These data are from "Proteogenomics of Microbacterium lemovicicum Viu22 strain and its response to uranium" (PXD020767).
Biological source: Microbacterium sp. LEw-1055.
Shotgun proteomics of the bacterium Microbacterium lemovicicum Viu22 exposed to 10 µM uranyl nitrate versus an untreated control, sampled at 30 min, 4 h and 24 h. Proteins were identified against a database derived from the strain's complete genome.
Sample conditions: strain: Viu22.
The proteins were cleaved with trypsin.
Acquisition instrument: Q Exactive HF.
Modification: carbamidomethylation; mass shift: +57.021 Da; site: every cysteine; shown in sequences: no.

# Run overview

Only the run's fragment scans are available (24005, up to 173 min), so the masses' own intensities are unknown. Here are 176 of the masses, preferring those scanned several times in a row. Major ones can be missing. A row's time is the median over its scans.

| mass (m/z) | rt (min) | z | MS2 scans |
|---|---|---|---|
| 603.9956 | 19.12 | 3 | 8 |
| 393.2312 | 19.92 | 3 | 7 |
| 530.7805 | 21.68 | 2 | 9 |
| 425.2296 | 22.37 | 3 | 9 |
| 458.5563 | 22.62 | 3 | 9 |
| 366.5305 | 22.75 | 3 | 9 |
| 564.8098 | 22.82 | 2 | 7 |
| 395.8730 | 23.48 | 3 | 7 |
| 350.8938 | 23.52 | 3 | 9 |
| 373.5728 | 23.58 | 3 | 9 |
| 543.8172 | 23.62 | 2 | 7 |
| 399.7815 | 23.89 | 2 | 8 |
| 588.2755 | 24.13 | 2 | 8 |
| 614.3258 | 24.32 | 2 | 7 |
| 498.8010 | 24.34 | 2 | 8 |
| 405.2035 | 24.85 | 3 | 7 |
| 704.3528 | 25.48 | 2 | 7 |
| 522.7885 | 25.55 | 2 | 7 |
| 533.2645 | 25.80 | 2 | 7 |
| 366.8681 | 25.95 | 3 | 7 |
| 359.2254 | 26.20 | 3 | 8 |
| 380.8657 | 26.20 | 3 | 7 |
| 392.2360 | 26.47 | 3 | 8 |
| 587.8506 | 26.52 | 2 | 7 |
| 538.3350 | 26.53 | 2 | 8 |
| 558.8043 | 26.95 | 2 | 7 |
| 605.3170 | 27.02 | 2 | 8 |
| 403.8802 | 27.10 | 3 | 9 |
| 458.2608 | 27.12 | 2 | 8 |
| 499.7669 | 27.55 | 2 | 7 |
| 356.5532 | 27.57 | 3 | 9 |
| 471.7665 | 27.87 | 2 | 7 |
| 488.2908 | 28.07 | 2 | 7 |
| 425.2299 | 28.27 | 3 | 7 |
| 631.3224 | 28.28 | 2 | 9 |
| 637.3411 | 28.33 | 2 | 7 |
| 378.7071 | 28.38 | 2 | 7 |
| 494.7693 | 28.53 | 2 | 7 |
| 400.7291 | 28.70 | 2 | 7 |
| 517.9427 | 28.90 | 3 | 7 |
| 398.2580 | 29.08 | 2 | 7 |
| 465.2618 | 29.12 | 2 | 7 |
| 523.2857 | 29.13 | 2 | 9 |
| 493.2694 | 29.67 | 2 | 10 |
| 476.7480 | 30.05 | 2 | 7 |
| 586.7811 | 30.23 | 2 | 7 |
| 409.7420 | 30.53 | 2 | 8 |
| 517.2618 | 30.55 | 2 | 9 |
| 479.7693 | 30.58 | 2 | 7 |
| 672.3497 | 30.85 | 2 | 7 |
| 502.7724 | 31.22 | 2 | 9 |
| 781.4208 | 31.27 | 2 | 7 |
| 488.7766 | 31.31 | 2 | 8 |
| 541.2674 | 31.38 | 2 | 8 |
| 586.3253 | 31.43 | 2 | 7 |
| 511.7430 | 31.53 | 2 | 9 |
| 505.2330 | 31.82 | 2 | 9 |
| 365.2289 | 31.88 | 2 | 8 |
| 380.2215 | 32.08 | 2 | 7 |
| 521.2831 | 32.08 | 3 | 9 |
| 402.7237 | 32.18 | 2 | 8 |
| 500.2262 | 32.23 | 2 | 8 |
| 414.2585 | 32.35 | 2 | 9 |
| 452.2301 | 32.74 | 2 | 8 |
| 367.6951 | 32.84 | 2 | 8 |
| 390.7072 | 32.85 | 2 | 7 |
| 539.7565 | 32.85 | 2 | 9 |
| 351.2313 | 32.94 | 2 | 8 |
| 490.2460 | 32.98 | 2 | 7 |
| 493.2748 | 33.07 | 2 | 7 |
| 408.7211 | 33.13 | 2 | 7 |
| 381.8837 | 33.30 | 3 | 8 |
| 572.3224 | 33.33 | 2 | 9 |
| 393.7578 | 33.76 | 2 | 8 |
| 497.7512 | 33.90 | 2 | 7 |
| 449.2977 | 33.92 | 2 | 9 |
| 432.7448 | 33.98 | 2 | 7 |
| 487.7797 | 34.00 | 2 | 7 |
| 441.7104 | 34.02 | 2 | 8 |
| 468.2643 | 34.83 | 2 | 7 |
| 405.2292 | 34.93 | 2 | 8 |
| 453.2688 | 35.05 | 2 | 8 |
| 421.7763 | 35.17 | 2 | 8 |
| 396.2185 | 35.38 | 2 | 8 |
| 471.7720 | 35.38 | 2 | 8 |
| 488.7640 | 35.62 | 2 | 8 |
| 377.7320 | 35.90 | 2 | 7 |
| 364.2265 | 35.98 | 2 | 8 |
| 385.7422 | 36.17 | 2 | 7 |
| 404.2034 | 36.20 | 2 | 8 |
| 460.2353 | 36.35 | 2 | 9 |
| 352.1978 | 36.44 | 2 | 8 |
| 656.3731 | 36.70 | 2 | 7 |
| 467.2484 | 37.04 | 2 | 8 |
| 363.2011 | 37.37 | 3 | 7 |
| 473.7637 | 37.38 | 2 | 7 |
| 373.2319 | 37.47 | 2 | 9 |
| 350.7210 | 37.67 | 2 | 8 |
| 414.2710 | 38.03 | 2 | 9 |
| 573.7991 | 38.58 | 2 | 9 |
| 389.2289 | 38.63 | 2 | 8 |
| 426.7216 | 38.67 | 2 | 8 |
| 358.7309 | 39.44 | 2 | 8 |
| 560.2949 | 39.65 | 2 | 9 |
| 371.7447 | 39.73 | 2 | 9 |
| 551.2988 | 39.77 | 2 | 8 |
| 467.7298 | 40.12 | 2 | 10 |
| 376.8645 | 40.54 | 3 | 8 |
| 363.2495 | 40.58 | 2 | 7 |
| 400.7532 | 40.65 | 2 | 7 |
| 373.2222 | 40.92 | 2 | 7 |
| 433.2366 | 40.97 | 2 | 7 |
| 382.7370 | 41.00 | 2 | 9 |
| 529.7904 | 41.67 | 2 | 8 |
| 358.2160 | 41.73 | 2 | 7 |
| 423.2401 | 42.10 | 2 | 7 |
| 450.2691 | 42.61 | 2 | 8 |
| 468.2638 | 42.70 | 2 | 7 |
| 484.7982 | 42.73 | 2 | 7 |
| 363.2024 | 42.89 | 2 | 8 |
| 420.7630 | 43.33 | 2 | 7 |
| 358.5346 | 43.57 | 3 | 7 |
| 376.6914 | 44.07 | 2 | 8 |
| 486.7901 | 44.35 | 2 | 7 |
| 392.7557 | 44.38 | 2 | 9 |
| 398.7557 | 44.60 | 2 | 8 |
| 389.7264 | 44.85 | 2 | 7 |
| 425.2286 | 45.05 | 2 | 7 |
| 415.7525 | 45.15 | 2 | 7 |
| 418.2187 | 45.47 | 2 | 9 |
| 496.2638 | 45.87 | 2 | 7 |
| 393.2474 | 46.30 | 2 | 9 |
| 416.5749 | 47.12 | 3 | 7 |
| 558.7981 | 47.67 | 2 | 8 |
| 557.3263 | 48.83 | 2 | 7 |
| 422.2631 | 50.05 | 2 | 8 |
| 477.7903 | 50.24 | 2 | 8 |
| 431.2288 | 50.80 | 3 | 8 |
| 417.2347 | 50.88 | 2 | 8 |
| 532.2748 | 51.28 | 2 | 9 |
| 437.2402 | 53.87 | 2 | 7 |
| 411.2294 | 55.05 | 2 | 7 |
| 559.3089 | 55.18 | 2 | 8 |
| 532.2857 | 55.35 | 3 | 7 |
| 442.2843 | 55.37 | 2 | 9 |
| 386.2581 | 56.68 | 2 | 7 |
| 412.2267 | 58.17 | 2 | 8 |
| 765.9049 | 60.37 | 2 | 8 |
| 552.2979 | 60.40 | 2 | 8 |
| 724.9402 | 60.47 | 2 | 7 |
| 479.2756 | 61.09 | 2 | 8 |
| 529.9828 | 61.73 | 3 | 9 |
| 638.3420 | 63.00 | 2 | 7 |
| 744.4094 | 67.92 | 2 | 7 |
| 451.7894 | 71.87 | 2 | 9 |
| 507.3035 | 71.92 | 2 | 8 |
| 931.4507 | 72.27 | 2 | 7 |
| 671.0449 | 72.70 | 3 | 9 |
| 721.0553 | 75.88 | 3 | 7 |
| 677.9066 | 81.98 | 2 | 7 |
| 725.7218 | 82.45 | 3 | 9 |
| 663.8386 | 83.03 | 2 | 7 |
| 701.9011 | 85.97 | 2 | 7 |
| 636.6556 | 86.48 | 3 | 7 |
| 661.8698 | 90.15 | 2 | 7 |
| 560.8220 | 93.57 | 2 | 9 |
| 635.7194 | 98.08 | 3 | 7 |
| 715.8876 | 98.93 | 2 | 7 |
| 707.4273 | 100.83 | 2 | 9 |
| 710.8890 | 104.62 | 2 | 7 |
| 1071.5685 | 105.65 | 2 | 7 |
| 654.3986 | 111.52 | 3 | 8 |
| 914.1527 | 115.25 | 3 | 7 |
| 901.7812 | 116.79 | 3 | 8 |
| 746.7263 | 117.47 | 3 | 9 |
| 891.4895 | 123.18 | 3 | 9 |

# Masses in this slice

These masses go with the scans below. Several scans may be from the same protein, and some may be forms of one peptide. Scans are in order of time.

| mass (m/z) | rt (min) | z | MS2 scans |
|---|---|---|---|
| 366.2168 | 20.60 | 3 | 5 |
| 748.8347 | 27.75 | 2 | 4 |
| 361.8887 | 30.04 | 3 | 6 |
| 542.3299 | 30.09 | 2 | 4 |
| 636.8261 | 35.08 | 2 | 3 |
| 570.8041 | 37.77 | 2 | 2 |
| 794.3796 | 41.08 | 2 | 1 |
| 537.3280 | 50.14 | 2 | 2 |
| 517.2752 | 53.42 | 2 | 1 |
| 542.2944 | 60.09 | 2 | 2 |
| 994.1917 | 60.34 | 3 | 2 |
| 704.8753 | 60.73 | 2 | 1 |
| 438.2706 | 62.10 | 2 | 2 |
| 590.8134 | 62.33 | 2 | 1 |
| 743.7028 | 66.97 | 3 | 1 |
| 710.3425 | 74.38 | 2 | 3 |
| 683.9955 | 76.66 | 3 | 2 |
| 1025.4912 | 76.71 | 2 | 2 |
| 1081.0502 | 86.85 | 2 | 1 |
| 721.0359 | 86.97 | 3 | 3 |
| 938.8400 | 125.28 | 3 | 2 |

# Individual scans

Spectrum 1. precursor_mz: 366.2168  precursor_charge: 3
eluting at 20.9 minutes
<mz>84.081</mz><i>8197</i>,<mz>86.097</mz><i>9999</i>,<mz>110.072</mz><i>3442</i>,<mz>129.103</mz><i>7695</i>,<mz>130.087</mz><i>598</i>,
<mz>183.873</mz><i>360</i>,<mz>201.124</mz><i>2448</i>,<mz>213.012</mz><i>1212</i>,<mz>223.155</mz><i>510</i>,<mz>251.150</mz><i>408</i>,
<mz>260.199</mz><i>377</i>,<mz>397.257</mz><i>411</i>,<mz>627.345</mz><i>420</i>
Call: IKDLTEHLK
Assignment confidence: strong, 90%
From: 30S ribosomal protein S15 (rpsO, A0ACD4B244, Microbacterium maritypicum)
Fragment annotation: {"84.081": "Imm-K-NH3", "86.097": "Imm-L/I", "110.072": "Imm-H", "129.103": "y1-H2O+", "130.087": "y1-NH3+", "223.155": "HL-CO internal", "251.150": "HL internal", "260.199": "y2+", "397.257": "y3+", "627.345": "y5+"}

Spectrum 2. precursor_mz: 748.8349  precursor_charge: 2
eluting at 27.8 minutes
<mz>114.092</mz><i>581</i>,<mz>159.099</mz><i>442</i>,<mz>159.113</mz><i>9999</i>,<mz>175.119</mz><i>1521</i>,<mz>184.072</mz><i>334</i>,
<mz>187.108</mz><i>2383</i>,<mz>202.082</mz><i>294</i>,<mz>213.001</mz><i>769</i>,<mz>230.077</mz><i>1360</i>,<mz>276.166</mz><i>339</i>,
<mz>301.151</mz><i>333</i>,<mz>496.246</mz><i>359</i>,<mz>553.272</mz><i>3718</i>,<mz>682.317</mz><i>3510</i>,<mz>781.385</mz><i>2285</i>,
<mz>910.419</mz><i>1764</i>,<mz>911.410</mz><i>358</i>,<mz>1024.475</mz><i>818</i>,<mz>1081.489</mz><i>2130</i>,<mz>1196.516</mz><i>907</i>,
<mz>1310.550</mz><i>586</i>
Call: SVNDGNEVEGGYTR
Assignment confidence: very strong, 99%
Fragment annotation: {"159.113": "a2+", "175.119": "y1+", "187.108": "b2+", "202.082": "ND-CO internal", "230.077": "ND internal", "276.166": "y2+", "301.151": "b3+", "496.246": "y4+", "553.272": "y5+", "682.317": "y6+", "781.385": "y7+", "910.419": "y8+", "1024.475": "y9+", "1081.489": "y10+", "1196.516": "y11+", "1310.550": "y12+"}

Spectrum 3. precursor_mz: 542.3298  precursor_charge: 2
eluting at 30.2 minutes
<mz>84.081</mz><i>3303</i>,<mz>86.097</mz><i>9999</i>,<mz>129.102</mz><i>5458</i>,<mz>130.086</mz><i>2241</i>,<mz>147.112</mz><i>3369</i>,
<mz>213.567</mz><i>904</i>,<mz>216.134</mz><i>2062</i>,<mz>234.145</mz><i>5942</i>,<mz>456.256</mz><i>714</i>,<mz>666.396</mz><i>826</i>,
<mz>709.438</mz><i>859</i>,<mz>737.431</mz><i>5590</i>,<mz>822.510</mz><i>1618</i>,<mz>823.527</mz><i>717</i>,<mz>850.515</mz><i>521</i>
Call: AREVPLAISK
Assignment confidence: very strong, 99%
From: Small ribosomal subunit protein uS5 (rpsE, A0A147EWL0, Microbacterium testaceum)
Fragment annotation: {"84.081": "Imm-K-NH3", "86.097": "Imm-L/I", "129.102": "y1-H2O+", "130.086": "y1-NH3+", "147.112": "y1+", "216.134": "y2-H2O+", "234.145": "y2+", "456.256": "b4+", "666.396": "b6+", "709.438": "a7+", "737.431": "b7+", "850.515": "b8+"}

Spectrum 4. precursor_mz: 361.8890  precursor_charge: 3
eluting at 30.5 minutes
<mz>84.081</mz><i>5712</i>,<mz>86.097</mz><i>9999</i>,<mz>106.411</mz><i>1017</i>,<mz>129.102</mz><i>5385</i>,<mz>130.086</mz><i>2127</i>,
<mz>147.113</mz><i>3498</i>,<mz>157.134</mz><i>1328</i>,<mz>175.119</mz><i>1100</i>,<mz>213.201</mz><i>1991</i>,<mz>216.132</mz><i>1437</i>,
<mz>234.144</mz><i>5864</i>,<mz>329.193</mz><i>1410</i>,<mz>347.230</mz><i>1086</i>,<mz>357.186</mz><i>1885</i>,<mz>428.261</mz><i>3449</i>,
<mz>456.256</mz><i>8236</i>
The same neutral mass as scan 3, at another charge and at about the same time. Recurring here: scan 3's b4+, y1+ and y2+.
Call: AREVPLAISK
Assignment confidence: very strong, 99%
From: Small ribosomal subunit protein uS5 (rpsE, A0A147EWL0, Microbacterium testaceum)
Fragment annotation: {"84.081": "Imm-K-NH3", "86.097": "Imm-L/I", "129.102": "y1-H2O+", "130.086": "y1-NH3+", "147.113": "y1+", "216.132": "y2-H2O+", "234.144": "y2+", "329.193": "a3+", "347.230": "y3+", "357.186": "b3+", "428.261": "a4+", "456.256": "b4+"}

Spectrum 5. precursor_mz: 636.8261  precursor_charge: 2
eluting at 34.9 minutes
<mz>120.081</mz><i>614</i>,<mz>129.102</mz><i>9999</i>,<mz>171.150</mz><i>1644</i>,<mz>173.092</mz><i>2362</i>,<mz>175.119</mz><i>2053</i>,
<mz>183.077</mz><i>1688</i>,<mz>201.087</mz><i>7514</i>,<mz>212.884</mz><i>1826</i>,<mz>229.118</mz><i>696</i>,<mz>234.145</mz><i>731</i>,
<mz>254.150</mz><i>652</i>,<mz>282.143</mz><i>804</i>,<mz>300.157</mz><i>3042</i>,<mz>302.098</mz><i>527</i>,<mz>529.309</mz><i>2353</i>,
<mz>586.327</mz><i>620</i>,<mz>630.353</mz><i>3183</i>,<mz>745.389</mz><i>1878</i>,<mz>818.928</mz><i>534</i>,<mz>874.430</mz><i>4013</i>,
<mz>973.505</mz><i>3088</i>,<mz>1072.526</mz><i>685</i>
Call: EAVVEDTPGVTR
Assignment confidence: very strong, 99%
From: GTPase Der (der, A0A4Y4BCM1, Microbacterium maritypicum)
Fragment annotation: {"173.092": "a2+", "175.119": "y1+", "183.077": "b2-H2O+", "201.087": "b2+", "229.118": "VE internal", "254.150": "PGV internal", "282.143": "b3-H2O+", "300.157": "b3+", "529.309": "y5+", "630.353": "y6+", "745.389": "y7+", "874.430": "y8+", "973.505": "y9+"}

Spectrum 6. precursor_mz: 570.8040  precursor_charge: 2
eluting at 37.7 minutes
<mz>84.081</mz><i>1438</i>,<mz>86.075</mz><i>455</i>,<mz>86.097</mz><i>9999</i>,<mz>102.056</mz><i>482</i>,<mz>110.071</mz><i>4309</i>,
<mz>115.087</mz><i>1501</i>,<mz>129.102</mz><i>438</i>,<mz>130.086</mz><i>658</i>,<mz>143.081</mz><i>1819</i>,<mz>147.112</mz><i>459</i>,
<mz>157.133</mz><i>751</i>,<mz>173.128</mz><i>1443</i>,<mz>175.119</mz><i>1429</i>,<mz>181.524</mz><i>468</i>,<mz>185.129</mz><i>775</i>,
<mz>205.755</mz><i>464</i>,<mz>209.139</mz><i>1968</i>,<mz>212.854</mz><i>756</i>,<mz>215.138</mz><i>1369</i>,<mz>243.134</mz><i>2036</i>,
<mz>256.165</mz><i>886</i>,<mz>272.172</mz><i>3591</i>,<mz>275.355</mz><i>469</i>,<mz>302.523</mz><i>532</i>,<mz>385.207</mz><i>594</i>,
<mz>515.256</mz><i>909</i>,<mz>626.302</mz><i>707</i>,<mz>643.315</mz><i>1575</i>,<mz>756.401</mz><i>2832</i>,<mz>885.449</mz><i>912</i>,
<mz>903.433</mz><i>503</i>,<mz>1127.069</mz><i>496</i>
Call: AALELQNEPR
Assignment confidence: very strong, 99%
Fragment annotation: {"86.097": "Imm-L/I", "102.056": "Imm-E", "115.087": "a2+", "143.081": "b2+", "157.133": "AL-CO internal", "175.119": "y1+", "185.129": "AL internal", "215.138": "LE-CO internal", "243.134": "LE internal", "256.165": "b3+", "272.172": "y2+", "385.207": "b4+", "515.256": "y4+", "643.315": "y5+", "756.401": "y6+", "885.449": "y7+"}

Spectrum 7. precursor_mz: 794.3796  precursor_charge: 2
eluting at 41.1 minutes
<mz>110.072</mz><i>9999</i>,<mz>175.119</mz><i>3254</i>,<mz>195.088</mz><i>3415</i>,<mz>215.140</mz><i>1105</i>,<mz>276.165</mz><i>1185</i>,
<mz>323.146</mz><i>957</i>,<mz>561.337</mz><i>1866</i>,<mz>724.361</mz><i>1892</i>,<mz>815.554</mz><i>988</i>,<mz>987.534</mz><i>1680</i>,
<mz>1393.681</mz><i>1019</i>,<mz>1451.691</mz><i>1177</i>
Call: HGGAQANIDAFTETR
Assignment confidence: strong, 90%
Fragment annotation: {"110.072": "Imm-H", "175.119": "y1+", "195.088": "b2+", "276.165": "y2+", "323.146": "b4+", "724.361": "y6+", "1393.681": "y13+"}

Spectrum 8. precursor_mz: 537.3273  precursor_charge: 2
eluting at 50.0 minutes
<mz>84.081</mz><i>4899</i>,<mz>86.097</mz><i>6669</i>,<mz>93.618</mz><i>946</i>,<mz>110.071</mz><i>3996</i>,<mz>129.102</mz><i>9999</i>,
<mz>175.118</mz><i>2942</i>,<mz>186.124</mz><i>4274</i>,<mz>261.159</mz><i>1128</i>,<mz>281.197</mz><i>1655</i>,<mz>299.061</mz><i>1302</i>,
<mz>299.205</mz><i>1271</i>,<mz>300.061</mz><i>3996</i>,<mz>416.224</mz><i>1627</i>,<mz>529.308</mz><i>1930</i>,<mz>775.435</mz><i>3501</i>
Call: GKLFVLPSGR
Assignment confidence: very strong, 99%
From: non-specific protein-tyrosine kinase (NS220_03830, A0A147F0T8, Microbacterium testaceum)
Fragment annotation: {"84.081": "Imm-K-NH3", "86.097": "Imm-L/I", "175.118": "y1+", "186.124": "b2+", "261.159": "LF internal", "281.197": "b3-H2O+", "299.205": "b3+", "416.224": "y4+", "529.308": "y5+", "775.435": "y7+"}

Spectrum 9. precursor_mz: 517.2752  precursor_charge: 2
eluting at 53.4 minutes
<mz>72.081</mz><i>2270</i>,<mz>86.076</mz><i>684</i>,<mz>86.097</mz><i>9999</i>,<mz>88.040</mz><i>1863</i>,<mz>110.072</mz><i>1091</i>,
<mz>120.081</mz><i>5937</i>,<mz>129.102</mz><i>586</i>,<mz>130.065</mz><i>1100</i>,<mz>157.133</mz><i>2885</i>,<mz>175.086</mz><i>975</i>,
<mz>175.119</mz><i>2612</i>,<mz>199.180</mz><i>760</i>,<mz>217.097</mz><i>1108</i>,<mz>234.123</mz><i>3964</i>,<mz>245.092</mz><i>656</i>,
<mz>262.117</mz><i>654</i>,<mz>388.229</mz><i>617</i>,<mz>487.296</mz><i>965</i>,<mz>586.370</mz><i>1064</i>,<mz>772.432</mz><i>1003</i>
Call: NFADVVVNR
Assignment confidence: very strong, 99%
From: non-specific protein-tyrosine kinase (NS220_03830, A0A147F0T8, Microbacterium testaceum)
Fragment annotation: {"72.081": "Imm-V", "88.040": "Imm-D", "120.081": "Imm-F", "175.119": "y1+", "234.123": "a2+", "245.092": "b2-NH3+", "262.117": "b2+", "388.229": "y3+", "487.296": "y4+", "586.370": "y5+", "772.432": "y7+"}

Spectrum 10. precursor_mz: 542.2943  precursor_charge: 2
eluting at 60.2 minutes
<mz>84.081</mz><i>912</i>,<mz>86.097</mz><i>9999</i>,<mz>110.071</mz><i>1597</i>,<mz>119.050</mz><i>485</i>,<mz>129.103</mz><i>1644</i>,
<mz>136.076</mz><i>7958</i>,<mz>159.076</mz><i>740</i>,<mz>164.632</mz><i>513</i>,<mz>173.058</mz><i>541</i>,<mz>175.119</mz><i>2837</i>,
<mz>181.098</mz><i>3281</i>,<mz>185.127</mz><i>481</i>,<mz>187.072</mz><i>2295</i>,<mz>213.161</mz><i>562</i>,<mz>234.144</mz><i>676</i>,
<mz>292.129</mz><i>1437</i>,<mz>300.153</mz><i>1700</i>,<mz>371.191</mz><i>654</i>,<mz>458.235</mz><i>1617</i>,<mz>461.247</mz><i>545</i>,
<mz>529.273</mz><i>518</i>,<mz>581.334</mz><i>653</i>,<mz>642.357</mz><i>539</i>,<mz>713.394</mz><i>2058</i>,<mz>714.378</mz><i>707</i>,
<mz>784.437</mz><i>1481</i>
Call: DALAALAPADR
Assignment confidence: very strong, 99%
Fragment annotation: {"86.097": "Imm-L/I", "159.076": "a2+", "175.119": "y1+", "185.127": "AL internal", "187.072": "b2+", "300.153": "b3+", "371.191": "b4+", "458.235": "y4+", "529.273": "y5+", "642.357": "y6+", "713.394": "y7+", "784.437": "y8+"}

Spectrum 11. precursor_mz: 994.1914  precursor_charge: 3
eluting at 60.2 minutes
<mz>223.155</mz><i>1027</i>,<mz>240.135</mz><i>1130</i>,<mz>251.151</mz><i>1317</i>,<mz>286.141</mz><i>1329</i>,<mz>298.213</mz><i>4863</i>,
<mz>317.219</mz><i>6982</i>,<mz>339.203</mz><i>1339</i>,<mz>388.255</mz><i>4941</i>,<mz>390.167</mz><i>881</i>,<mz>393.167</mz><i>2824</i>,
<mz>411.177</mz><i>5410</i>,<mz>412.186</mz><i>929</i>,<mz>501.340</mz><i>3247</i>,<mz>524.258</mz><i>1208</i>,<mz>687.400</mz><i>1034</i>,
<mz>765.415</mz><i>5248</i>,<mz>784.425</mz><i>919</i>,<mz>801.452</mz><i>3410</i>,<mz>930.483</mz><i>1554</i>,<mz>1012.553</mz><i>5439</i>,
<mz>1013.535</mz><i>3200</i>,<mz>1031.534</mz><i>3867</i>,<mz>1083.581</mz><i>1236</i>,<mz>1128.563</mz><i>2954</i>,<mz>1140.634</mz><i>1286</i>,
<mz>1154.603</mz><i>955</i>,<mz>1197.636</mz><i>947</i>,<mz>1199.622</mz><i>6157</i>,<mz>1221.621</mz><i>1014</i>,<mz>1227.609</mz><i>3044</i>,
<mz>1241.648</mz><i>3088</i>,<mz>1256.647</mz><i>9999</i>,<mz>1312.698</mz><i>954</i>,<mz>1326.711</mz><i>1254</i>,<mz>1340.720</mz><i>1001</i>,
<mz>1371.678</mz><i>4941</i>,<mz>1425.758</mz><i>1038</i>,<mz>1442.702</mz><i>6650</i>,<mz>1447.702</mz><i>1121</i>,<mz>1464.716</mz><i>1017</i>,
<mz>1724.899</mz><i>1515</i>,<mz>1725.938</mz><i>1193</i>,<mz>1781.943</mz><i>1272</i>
Call: VVVSAGDRVEKGEVIADGPATENGELALGK
Assignment confidence: very strong, 99%
Fragment annotation: {"286.141": "GEV internal", "298.213": "b3+", "317.219": "y3+", "388.255": "y4+", "501.340": "y5+", "687.400": "y7+", "784.425": "b8+", "801.452": "y8+", "930.483": "y9+", "1012.553": "b10+", "1013.535": "y10-H2O+", "1031.534": "y10+", "1140.634": "b11+", "1197.636": "b12+", "1199.622": "y12+", "1256.647": "y13+", "1326.711": "b13+", "1371.678": "y14+", "1425.758": "b14+", "1442.702": "y15+", "1724.899": "b17+", "1781.943": "b18+"}

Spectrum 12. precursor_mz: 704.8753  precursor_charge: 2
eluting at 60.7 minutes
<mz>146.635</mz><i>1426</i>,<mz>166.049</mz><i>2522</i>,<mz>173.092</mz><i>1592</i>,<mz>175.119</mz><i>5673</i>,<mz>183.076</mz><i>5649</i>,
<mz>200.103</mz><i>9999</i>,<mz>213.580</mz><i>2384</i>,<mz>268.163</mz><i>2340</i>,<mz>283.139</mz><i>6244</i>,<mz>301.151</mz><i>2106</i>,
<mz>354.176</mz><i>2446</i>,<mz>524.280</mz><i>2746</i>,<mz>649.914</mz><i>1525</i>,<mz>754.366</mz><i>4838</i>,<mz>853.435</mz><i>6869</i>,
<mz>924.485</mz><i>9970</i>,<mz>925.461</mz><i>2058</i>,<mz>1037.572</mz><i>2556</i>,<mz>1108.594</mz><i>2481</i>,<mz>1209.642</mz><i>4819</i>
Call: AQTALAVTETTFR
Assignment confidence: very strong, 99%
Fragment annotation: {"173.092": "TA internal", "175.119": "y1+", "183.076": "b2-NH3+", "200.103": "b2+", "283.139": "b3-H2O+", "301.151": "b3+", "354.176": "b4-H2O+", "524.280": "y4+", "754.366": "y6+", "853.435": "y7+", "924.485": "y8+", "1037.572": "y9+", "1108.594": "y10+", "1209.642": "y11+"}

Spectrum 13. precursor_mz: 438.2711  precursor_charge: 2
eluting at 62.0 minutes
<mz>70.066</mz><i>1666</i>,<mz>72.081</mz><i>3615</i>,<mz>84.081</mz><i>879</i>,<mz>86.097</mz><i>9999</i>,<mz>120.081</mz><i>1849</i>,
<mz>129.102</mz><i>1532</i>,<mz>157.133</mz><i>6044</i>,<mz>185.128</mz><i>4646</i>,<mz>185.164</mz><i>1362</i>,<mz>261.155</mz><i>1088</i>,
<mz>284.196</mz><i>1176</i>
Call: ALVLAFNK
Assignment confidence: strong, 90%
From: GTPase Der (der, A0A4Y4BCM1, Microbacterium maritypicum)
Fragment annotation: {"72.081": "Imm-V", "84.081": "Imm-K-NH3", "86.097": "Imm-L/I", "120.081": "Imm-F", "129.102": "y1-H2O+", "157.133": "a2+", "185.128": "b2+", "261.155": "y2+", "284.196": "b3+"}

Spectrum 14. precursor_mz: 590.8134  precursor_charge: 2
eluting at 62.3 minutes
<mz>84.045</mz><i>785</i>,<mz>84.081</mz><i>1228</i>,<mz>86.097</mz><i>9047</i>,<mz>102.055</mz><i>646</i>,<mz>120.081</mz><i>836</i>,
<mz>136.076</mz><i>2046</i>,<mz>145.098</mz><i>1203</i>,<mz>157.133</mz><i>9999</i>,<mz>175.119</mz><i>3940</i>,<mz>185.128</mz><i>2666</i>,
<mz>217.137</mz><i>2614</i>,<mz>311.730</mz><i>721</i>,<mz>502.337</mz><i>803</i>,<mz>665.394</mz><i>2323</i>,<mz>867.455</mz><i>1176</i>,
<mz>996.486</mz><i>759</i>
Call: ALESDYTLIR
Assignment confidence: very strong, 99%
Fragment annotation: {"84.045": "Imm-E-H2O", "86.097": "Imm-L/I", "102.055": "Imm-E", "136.076": "Imm-Y", "157.133": "a2+", "175.119": "y1+", "185.128": "b2+", "502.337": "y4+", "665.394": "y5+", "867.455": "y7+", "996.486": "y8+"}

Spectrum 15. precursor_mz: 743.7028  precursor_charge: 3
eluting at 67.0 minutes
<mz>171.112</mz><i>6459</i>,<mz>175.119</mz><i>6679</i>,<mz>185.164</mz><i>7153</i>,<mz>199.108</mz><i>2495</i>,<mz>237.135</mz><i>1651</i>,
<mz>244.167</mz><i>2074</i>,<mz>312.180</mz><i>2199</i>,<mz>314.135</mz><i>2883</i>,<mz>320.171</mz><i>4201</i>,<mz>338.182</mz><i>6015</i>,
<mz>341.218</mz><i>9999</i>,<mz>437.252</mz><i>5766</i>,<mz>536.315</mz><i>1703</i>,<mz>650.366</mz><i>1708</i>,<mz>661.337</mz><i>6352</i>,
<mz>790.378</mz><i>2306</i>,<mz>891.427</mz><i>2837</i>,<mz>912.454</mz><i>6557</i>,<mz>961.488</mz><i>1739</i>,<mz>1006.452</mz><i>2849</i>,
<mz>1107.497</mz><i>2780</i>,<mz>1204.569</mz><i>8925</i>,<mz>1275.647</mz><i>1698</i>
Call: ISHVVNFDIPTDTESYVHR
Assignment confidence: very strong, 99%
Fragment annotation: {"171.112": "PT-CO internal", "175.119": "y1+", "199.108": "PT internal", "237.135": "HV internal", "312.180": "y2+", "314.135": "PTD internal", "320.171": "b3-H2O+", "338.182": "b3+", "437.252": "b4+", "536.315": "b5+", "650.366": "b6+", "661.337": "y5+", "790.378": "y6+", "891.427": "y7+", "912.454": "b8+", "1006.452": "y8+", "1107.497": "y9+", "1204.569": "y10+"}

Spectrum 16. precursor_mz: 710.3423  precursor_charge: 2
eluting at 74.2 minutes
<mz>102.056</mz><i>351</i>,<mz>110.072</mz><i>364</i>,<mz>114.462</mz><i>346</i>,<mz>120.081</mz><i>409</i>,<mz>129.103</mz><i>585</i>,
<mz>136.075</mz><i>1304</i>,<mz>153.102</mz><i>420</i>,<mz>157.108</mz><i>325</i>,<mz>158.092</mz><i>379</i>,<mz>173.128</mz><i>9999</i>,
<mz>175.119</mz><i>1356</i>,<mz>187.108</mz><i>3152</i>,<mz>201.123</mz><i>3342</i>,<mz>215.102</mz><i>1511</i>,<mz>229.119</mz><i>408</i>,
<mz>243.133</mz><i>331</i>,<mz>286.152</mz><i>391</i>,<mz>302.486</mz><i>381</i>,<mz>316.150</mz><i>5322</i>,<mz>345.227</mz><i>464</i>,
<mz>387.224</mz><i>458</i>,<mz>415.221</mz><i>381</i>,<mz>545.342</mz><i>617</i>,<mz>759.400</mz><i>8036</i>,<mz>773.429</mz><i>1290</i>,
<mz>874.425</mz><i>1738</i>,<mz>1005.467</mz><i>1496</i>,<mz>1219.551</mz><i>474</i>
Call: SIDVMDPTSELGR
Assignment confidence: very strong, 99%
Fragment annotation: {"102.056": "Imm-E", "157.108": "y1-H2O+", "158.092": "y1-NH3+", "173.128": "a2+", "175.119": "y1+", "187.108": "DV-CO internal", "201.123": "b2+", "215.102": "DV internal", "229.119": "ID internal", "243.133": "EL internal", "316.150": "b3+", "345.227": "y3+", "387.224": "a4+", "415.221": "b4+", "759.400": "y7+", "874.425": "y8+", "1005.467": "y9+", "1219.551": "y11+"}

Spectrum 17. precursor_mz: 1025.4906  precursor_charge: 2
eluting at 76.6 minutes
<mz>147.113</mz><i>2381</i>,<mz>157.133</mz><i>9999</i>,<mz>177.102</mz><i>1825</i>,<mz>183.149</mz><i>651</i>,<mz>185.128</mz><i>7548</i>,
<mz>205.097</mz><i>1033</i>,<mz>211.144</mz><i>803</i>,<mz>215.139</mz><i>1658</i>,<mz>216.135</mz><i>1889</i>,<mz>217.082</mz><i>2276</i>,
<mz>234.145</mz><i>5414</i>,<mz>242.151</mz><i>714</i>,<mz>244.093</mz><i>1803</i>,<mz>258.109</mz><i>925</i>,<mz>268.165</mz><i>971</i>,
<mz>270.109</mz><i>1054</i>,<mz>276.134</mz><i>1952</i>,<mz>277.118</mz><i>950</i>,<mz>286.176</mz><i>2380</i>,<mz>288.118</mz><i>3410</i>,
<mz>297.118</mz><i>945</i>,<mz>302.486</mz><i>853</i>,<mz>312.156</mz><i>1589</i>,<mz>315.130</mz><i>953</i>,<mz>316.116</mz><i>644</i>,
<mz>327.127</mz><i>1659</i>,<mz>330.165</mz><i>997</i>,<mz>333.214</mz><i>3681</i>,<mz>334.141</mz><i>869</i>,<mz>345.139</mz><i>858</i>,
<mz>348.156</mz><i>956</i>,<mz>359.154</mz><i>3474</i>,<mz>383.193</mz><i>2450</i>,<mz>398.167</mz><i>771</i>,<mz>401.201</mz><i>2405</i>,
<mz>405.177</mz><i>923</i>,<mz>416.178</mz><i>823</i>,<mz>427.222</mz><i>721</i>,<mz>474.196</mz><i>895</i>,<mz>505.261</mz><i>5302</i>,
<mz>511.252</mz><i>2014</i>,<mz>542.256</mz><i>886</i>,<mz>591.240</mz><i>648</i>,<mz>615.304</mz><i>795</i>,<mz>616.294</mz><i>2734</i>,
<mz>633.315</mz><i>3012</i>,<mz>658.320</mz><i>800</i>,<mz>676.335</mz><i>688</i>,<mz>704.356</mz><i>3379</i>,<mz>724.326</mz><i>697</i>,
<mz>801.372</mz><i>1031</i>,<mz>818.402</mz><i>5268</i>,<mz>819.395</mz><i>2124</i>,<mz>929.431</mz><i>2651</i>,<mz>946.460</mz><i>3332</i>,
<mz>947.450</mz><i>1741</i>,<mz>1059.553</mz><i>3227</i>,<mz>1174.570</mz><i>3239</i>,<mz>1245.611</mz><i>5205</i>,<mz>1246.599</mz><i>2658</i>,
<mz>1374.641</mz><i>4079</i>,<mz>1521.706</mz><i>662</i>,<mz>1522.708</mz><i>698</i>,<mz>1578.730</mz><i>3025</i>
Call: ALTDAGFEADIQNAQGDVSK
Assignment confidence: very strong, 99%
Fragment annotation: {"147.113": "y1+", "157.133": "a2+", "177.102": "GF-CO internal", "185.128": "b2+", "205.097": "GF internal", "215.139": "LT internal", "216.135": "y2-H2O+", "217.082": "TD internal", "234.145": "y2+", "242.151": "IQ internal", "244.093": "DAG internal", "268.165": "b3-H2O+", "270.109": "TDA-H2O internal", "276.134": "AGF internal", "277.118": "FE internal", "286.176": "b3+", "288.118": "TDA internal", "312.156": "LTD-H2O internal", "316.116": "EAD internal", "330.165": "LTD internal", "333.214": "y3+", "334.141": "GFE internal", "345.139": "TDAG internal", "348.156": "FEA internal", "359.154": "GDVS internal", "383.193": "b4-H2O+", "401.201": "b4+", "405.177": "AGFE internal", "505.261": "y5+", "511.252": "b6-H2O+", "615.304": "y6-H2O+", "616.294": "y6-NH3+", "633.315": "y6+", "658.320": "b7-H2O+", "676.335": "b7+", "704.356": "y7+", "801.372": "y8-NH3+", "818.402": "y8+", "929.431": "y9-NH3+", "946.460": "y9+", "1059.553": "y10+", "1174.570": "y11+", "1245.611": "y12+", "1374.641": "y13+", "1521.706": "y14+", "1522.708": "y14+ 13C", "1578.730": "y15+"}

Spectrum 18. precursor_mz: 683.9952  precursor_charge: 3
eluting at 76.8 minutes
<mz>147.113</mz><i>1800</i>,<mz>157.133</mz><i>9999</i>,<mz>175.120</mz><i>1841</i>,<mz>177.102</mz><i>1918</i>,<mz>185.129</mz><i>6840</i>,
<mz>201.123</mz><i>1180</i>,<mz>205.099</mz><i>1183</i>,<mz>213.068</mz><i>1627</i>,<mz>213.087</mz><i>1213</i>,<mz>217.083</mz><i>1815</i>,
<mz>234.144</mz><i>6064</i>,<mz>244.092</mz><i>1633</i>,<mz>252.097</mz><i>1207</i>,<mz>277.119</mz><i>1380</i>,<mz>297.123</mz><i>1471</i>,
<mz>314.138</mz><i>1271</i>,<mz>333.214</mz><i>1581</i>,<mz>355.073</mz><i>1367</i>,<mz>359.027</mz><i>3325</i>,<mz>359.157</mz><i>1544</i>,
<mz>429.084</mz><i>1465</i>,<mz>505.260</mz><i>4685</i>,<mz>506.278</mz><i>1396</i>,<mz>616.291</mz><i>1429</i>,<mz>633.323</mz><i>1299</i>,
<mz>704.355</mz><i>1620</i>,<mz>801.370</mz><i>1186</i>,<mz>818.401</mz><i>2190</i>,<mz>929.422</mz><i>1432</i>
The same neutral mass as scan 17, in a different charge state and at about the same time. The peaks in common include scan 17's b2+, y1+, y2+, y3+, y5+, y6+, y7+ and y8+.
Call: ALTDAGFEADIQNAQGDVSK
Assignment confidence: strong, 90%
Fragment annotation: {"147.113": "y1+", "157.133": "a2+", "177.102": "GF-CO internal", "185.129": "b2+", "205.099": "GF internal", "217.083": "TD internal", "234.144": "y2+", "244.092": "DAG internal", "277.119": "FE internal", "333.214": "y3+", "359.157": "GDVS internal", "505.260": "y5+", "616.291": "y6-NH3+", "633.323": "y6+", "704.355": "y7+", "801.370": "y8-NH3+", "818.401": "y8+", "929.422": "y9-NH3+"}

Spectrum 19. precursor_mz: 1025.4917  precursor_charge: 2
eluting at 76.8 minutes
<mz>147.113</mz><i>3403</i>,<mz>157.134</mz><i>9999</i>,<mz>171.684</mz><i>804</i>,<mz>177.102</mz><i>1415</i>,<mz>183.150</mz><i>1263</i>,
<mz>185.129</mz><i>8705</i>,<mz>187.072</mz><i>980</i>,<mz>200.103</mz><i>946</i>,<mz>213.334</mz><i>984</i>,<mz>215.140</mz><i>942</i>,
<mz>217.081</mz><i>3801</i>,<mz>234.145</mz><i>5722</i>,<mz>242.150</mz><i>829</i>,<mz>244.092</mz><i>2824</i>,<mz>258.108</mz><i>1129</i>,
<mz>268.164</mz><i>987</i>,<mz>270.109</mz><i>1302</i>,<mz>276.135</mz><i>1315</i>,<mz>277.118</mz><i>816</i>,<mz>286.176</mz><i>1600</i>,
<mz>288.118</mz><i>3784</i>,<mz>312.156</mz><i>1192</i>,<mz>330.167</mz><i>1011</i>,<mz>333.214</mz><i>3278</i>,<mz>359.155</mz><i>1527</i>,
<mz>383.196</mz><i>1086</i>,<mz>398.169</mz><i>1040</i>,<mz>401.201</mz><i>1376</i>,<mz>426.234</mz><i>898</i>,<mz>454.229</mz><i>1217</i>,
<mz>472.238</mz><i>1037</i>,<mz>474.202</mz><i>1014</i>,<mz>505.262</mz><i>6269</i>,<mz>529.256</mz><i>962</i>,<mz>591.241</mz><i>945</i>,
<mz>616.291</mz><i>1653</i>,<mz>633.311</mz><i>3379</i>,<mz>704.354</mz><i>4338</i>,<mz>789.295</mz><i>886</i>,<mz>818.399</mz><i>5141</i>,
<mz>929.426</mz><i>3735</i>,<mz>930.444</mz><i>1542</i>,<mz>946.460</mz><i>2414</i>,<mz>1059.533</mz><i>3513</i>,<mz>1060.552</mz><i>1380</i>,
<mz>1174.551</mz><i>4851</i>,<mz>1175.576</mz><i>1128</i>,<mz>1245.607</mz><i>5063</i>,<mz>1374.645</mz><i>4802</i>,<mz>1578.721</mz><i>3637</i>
Same precursor as scan 17 and at about the same time. The peaks in common include scan 17's y7+, y8+, y9+, y10+, y11+, y12+, y13+ and y15+.
Call: ALTDAGFEADIQNAQGDVSK
Assignment confidence: very strong, 99%
Fragment annotation: {"147.113": "y1+", "157.134": "a2+", "185.129": "b2+", "187.072": "DA internal", "200.103": "AQ internal", "215.140": "LT internal", "217.081": "TD internal", "234.145": "y2+", "242.150": "IQ internal", "244.092": "DAG internal", "268.164": "b3-H2O+", "270.109": "TDA-H2O internal", "276.135": "AGF internal", "277.118": "FE internal", "286.176": "b3+", "288.118": "TDA internal", "312.156": "LTD-H2O internal", "330.167": "LTD internal", "333.214": "y3+", "359.155": "GDVS internal", "383.196": "b4-H2O+", "401.201": "b4+", "454.229": "b5-H2O+", "472.238": "b5+", "505.262": "y5+", "529.256": "b6+", "616.291": "y6-NH3+", "633.311": "y6+", "704.354": "y7+", "818.399": "y8+", "929.426": "y9-NH3+", "946.460": "y9+", "1059.533": "y10+", "1174.551": "y11+", "1245.607": "y12+", "1374.645": "y13+", "1578.721": "y15+"}

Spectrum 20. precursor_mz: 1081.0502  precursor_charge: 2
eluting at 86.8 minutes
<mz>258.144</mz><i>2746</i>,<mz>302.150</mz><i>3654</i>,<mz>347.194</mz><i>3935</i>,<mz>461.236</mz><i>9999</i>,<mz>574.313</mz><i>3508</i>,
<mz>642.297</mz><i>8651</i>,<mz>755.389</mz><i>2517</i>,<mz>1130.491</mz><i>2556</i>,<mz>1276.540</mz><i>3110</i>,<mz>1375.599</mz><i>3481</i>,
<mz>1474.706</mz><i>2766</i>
Call: ATFANHIDSGDFVVIINAEK
Assignment confidence: strong, 90%
Fragment annotation: {"258.144": "y2-H2O+", "302.150": "b3-H2O+", "347.194": "y3+", "461.236": "y4+", "574.313": "y5+", "642.297": "b6+", "755.389": "b7+", "1276.540": "b12+", "1474.706": "b14+"}

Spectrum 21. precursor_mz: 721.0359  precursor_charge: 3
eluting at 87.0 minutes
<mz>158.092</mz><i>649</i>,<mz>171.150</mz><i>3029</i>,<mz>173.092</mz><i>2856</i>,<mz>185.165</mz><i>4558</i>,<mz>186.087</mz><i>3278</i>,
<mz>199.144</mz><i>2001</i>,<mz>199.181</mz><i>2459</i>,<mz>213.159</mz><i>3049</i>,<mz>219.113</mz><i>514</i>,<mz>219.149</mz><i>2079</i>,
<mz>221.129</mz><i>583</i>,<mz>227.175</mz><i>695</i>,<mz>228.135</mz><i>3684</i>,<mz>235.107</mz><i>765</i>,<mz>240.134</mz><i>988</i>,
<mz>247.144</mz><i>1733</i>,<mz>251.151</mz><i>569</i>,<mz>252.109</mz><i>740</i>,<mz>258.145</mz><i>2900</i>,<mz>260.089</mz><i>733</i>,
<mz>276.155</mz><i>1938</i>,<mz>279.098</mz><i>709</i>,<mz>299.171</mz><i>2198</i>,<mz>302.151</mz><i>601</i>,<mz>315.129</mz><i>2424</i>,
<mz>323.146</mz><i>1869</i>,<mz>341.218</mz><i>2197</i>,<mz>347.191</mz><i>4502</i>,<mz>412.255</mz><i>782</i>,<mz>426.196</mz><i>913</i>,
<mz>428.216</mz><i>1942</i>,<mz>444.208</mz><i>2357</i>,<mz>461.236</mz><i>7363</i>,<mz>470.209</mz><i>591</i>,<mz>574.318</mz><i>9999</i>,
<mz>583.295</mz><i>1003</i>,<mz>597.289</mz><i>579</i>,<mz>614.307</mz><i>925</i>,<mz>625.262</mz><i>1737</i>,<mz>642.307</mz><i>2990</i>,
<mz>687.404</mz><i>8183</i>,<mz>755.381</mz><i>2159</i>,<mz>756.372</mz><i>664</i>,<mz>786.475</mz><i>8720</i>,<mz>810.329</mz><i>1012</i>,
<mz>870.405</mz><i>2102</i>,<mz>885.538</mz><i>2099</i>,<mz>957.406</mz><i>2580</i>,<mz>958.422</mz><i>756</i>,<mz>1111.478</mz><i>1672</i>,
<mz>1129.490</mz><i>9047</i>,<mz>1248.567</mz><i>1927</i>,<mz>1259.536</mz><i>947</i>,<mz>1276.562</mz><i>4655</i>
Same neutral mass as scan 20, at another charge and at about the same time. Recurring here: that scan's b6+, b7+, b12+, y3+, y4+ and y5+.
Call: ATFANHIDSGDFVVIINAEK
Assignment confidence: very strong, 99%
Fragment annotation: {"158.092": "AN-CO internal", "171.150": "VV-CO internal", "173.092": "b2+", "185.165": "VI-CO internal", "186.087": "AN internal", "199.144": "VV internal", "199.181": "II-CO internal", "213.159": "VI internal", "219.113": "FA internal", "219.149": "FV-CO internal", "227.175": "II internal", "228.135": "IN internal", "247.144": "FV internal", "251.151": "HI internal", "252.109": "NH internal", "258.145": "y2-H2O+", "260.089": "DSG internal", "276.155": "y2+", "299.171": "INA internal", "302.151": "b3-H2O+", "315.129": "NAE internal", "323.146": "ANH internal", "341.218": "IIN internal", "347.191": "y3+", "412.255": "IINA internal", "428.216": "INAE internal", "444.208": "y4-NH3+", "461.236": "y4+", "574.318": "y5+", "614.307": "a6+", "642.307": "b6+", "687.404": "y6+", "755.381": "b7+", "786.475": "y7+", "870.405": "b8+", "885.538": "y8+", "1111.478": "b11-H2O+", "1129.490": "b11+", "1248.567": "a12+", "1259.536": "b12-NH3+", "1276.562": "b12+"}

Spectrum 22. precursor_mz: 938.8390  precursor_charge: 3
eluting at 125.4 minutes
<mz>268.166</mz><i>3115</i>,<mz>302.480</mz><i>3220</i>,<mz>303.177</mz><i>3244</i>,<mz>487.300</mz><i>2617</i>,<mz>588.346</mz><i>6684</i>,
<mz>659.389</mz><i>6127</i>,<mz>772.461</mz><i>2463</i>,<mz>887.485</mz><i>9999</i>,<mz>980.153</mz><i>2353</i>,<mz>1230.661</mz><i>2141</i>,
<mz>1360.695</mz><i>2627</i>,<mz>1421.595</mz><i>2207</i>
Call: LTAAVGTRPGAEALFEETIDLATAIGAR
Assignment confidence: strong, 90%
Fragment annotation: {"268.166": "b3-H2O+", "303.177": "y3+", "487.300": "y5+", "588.346": "y6+", "659.389": "y7+", "772.461": "y8+", "887.485": "y9+", "1230.661": "y12+"}

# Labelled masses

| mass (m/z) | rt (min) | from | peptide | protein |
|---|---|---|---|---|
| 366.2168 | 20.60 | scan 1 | IKDLTEHLK | rpsO |
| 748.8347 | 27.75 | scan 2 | SVNDGNEVEGGYTR | - |
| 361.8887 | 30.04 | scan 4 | AREVPLAISK | rpsE |
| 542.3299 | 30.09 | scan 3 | AREVPLAISK | rpsE |
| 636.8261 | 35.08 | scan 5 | EAVVEDTPGVTR | der |
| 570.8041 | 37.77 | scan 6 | AALELQNEPR | - |
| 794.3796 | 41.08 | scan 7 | HGGAQANIDAFTETR | - |
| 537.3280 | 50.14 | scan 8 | GKLFVLPSGR | non-specific protein-tyrosine kinase (A0A147F0T8) |
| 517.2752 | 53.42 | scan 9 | NFADVVVNR | non-specific protein-tyrosine kinase (A0A147F0T8) |
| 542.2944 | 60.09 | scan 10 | DALAALAPADR | - |
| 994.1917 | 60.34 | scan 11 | VVVSAGDRVEKGEVIADGPATENGELALGK | - |
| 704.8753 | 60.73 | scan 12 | AQTALAVTETTFR | - |
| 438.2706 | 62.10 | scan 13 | ALVLAFNK | der |
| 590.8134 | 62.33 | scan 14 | ALESDYTLIR | - |
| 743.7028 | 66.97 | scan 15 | ISHVVNFDIPTDTESYVHR | - |
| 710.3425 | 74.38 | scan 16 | SIDVMDPTSELGR | - |
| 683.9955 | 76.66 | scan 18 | ALTDAGFEADIQNAQGDVSK | - |
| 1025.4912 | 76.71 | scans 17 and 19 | ALTDAGFEADIQNAQGDVSK | - |
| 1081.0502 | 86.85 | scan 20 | ATFANHIDSGDFVVIINAEK | - |
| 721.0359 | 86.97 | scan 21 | ATFANHIDSGDFVVIINAEK | - |
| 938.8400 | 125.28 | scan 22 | LTAAVGTRPGAEALFEETIDLATAIGAR | - |

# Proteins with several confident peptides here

- Scans 5 and 13: 2 peptides of GTPase Der (der, A0A4Y4BCM1, Microbacterium maritypicum). These scans cover residues 90-101 and 352-359 of its 506 residues.
- Scans 8 and 9: 2 peptides of non-specific protein-tyrosine kinase (NS220_03830, A0A147F0T8, Microbacterium testaceum). These scans cover residues 136-144 and 339-348 of its 475 residues.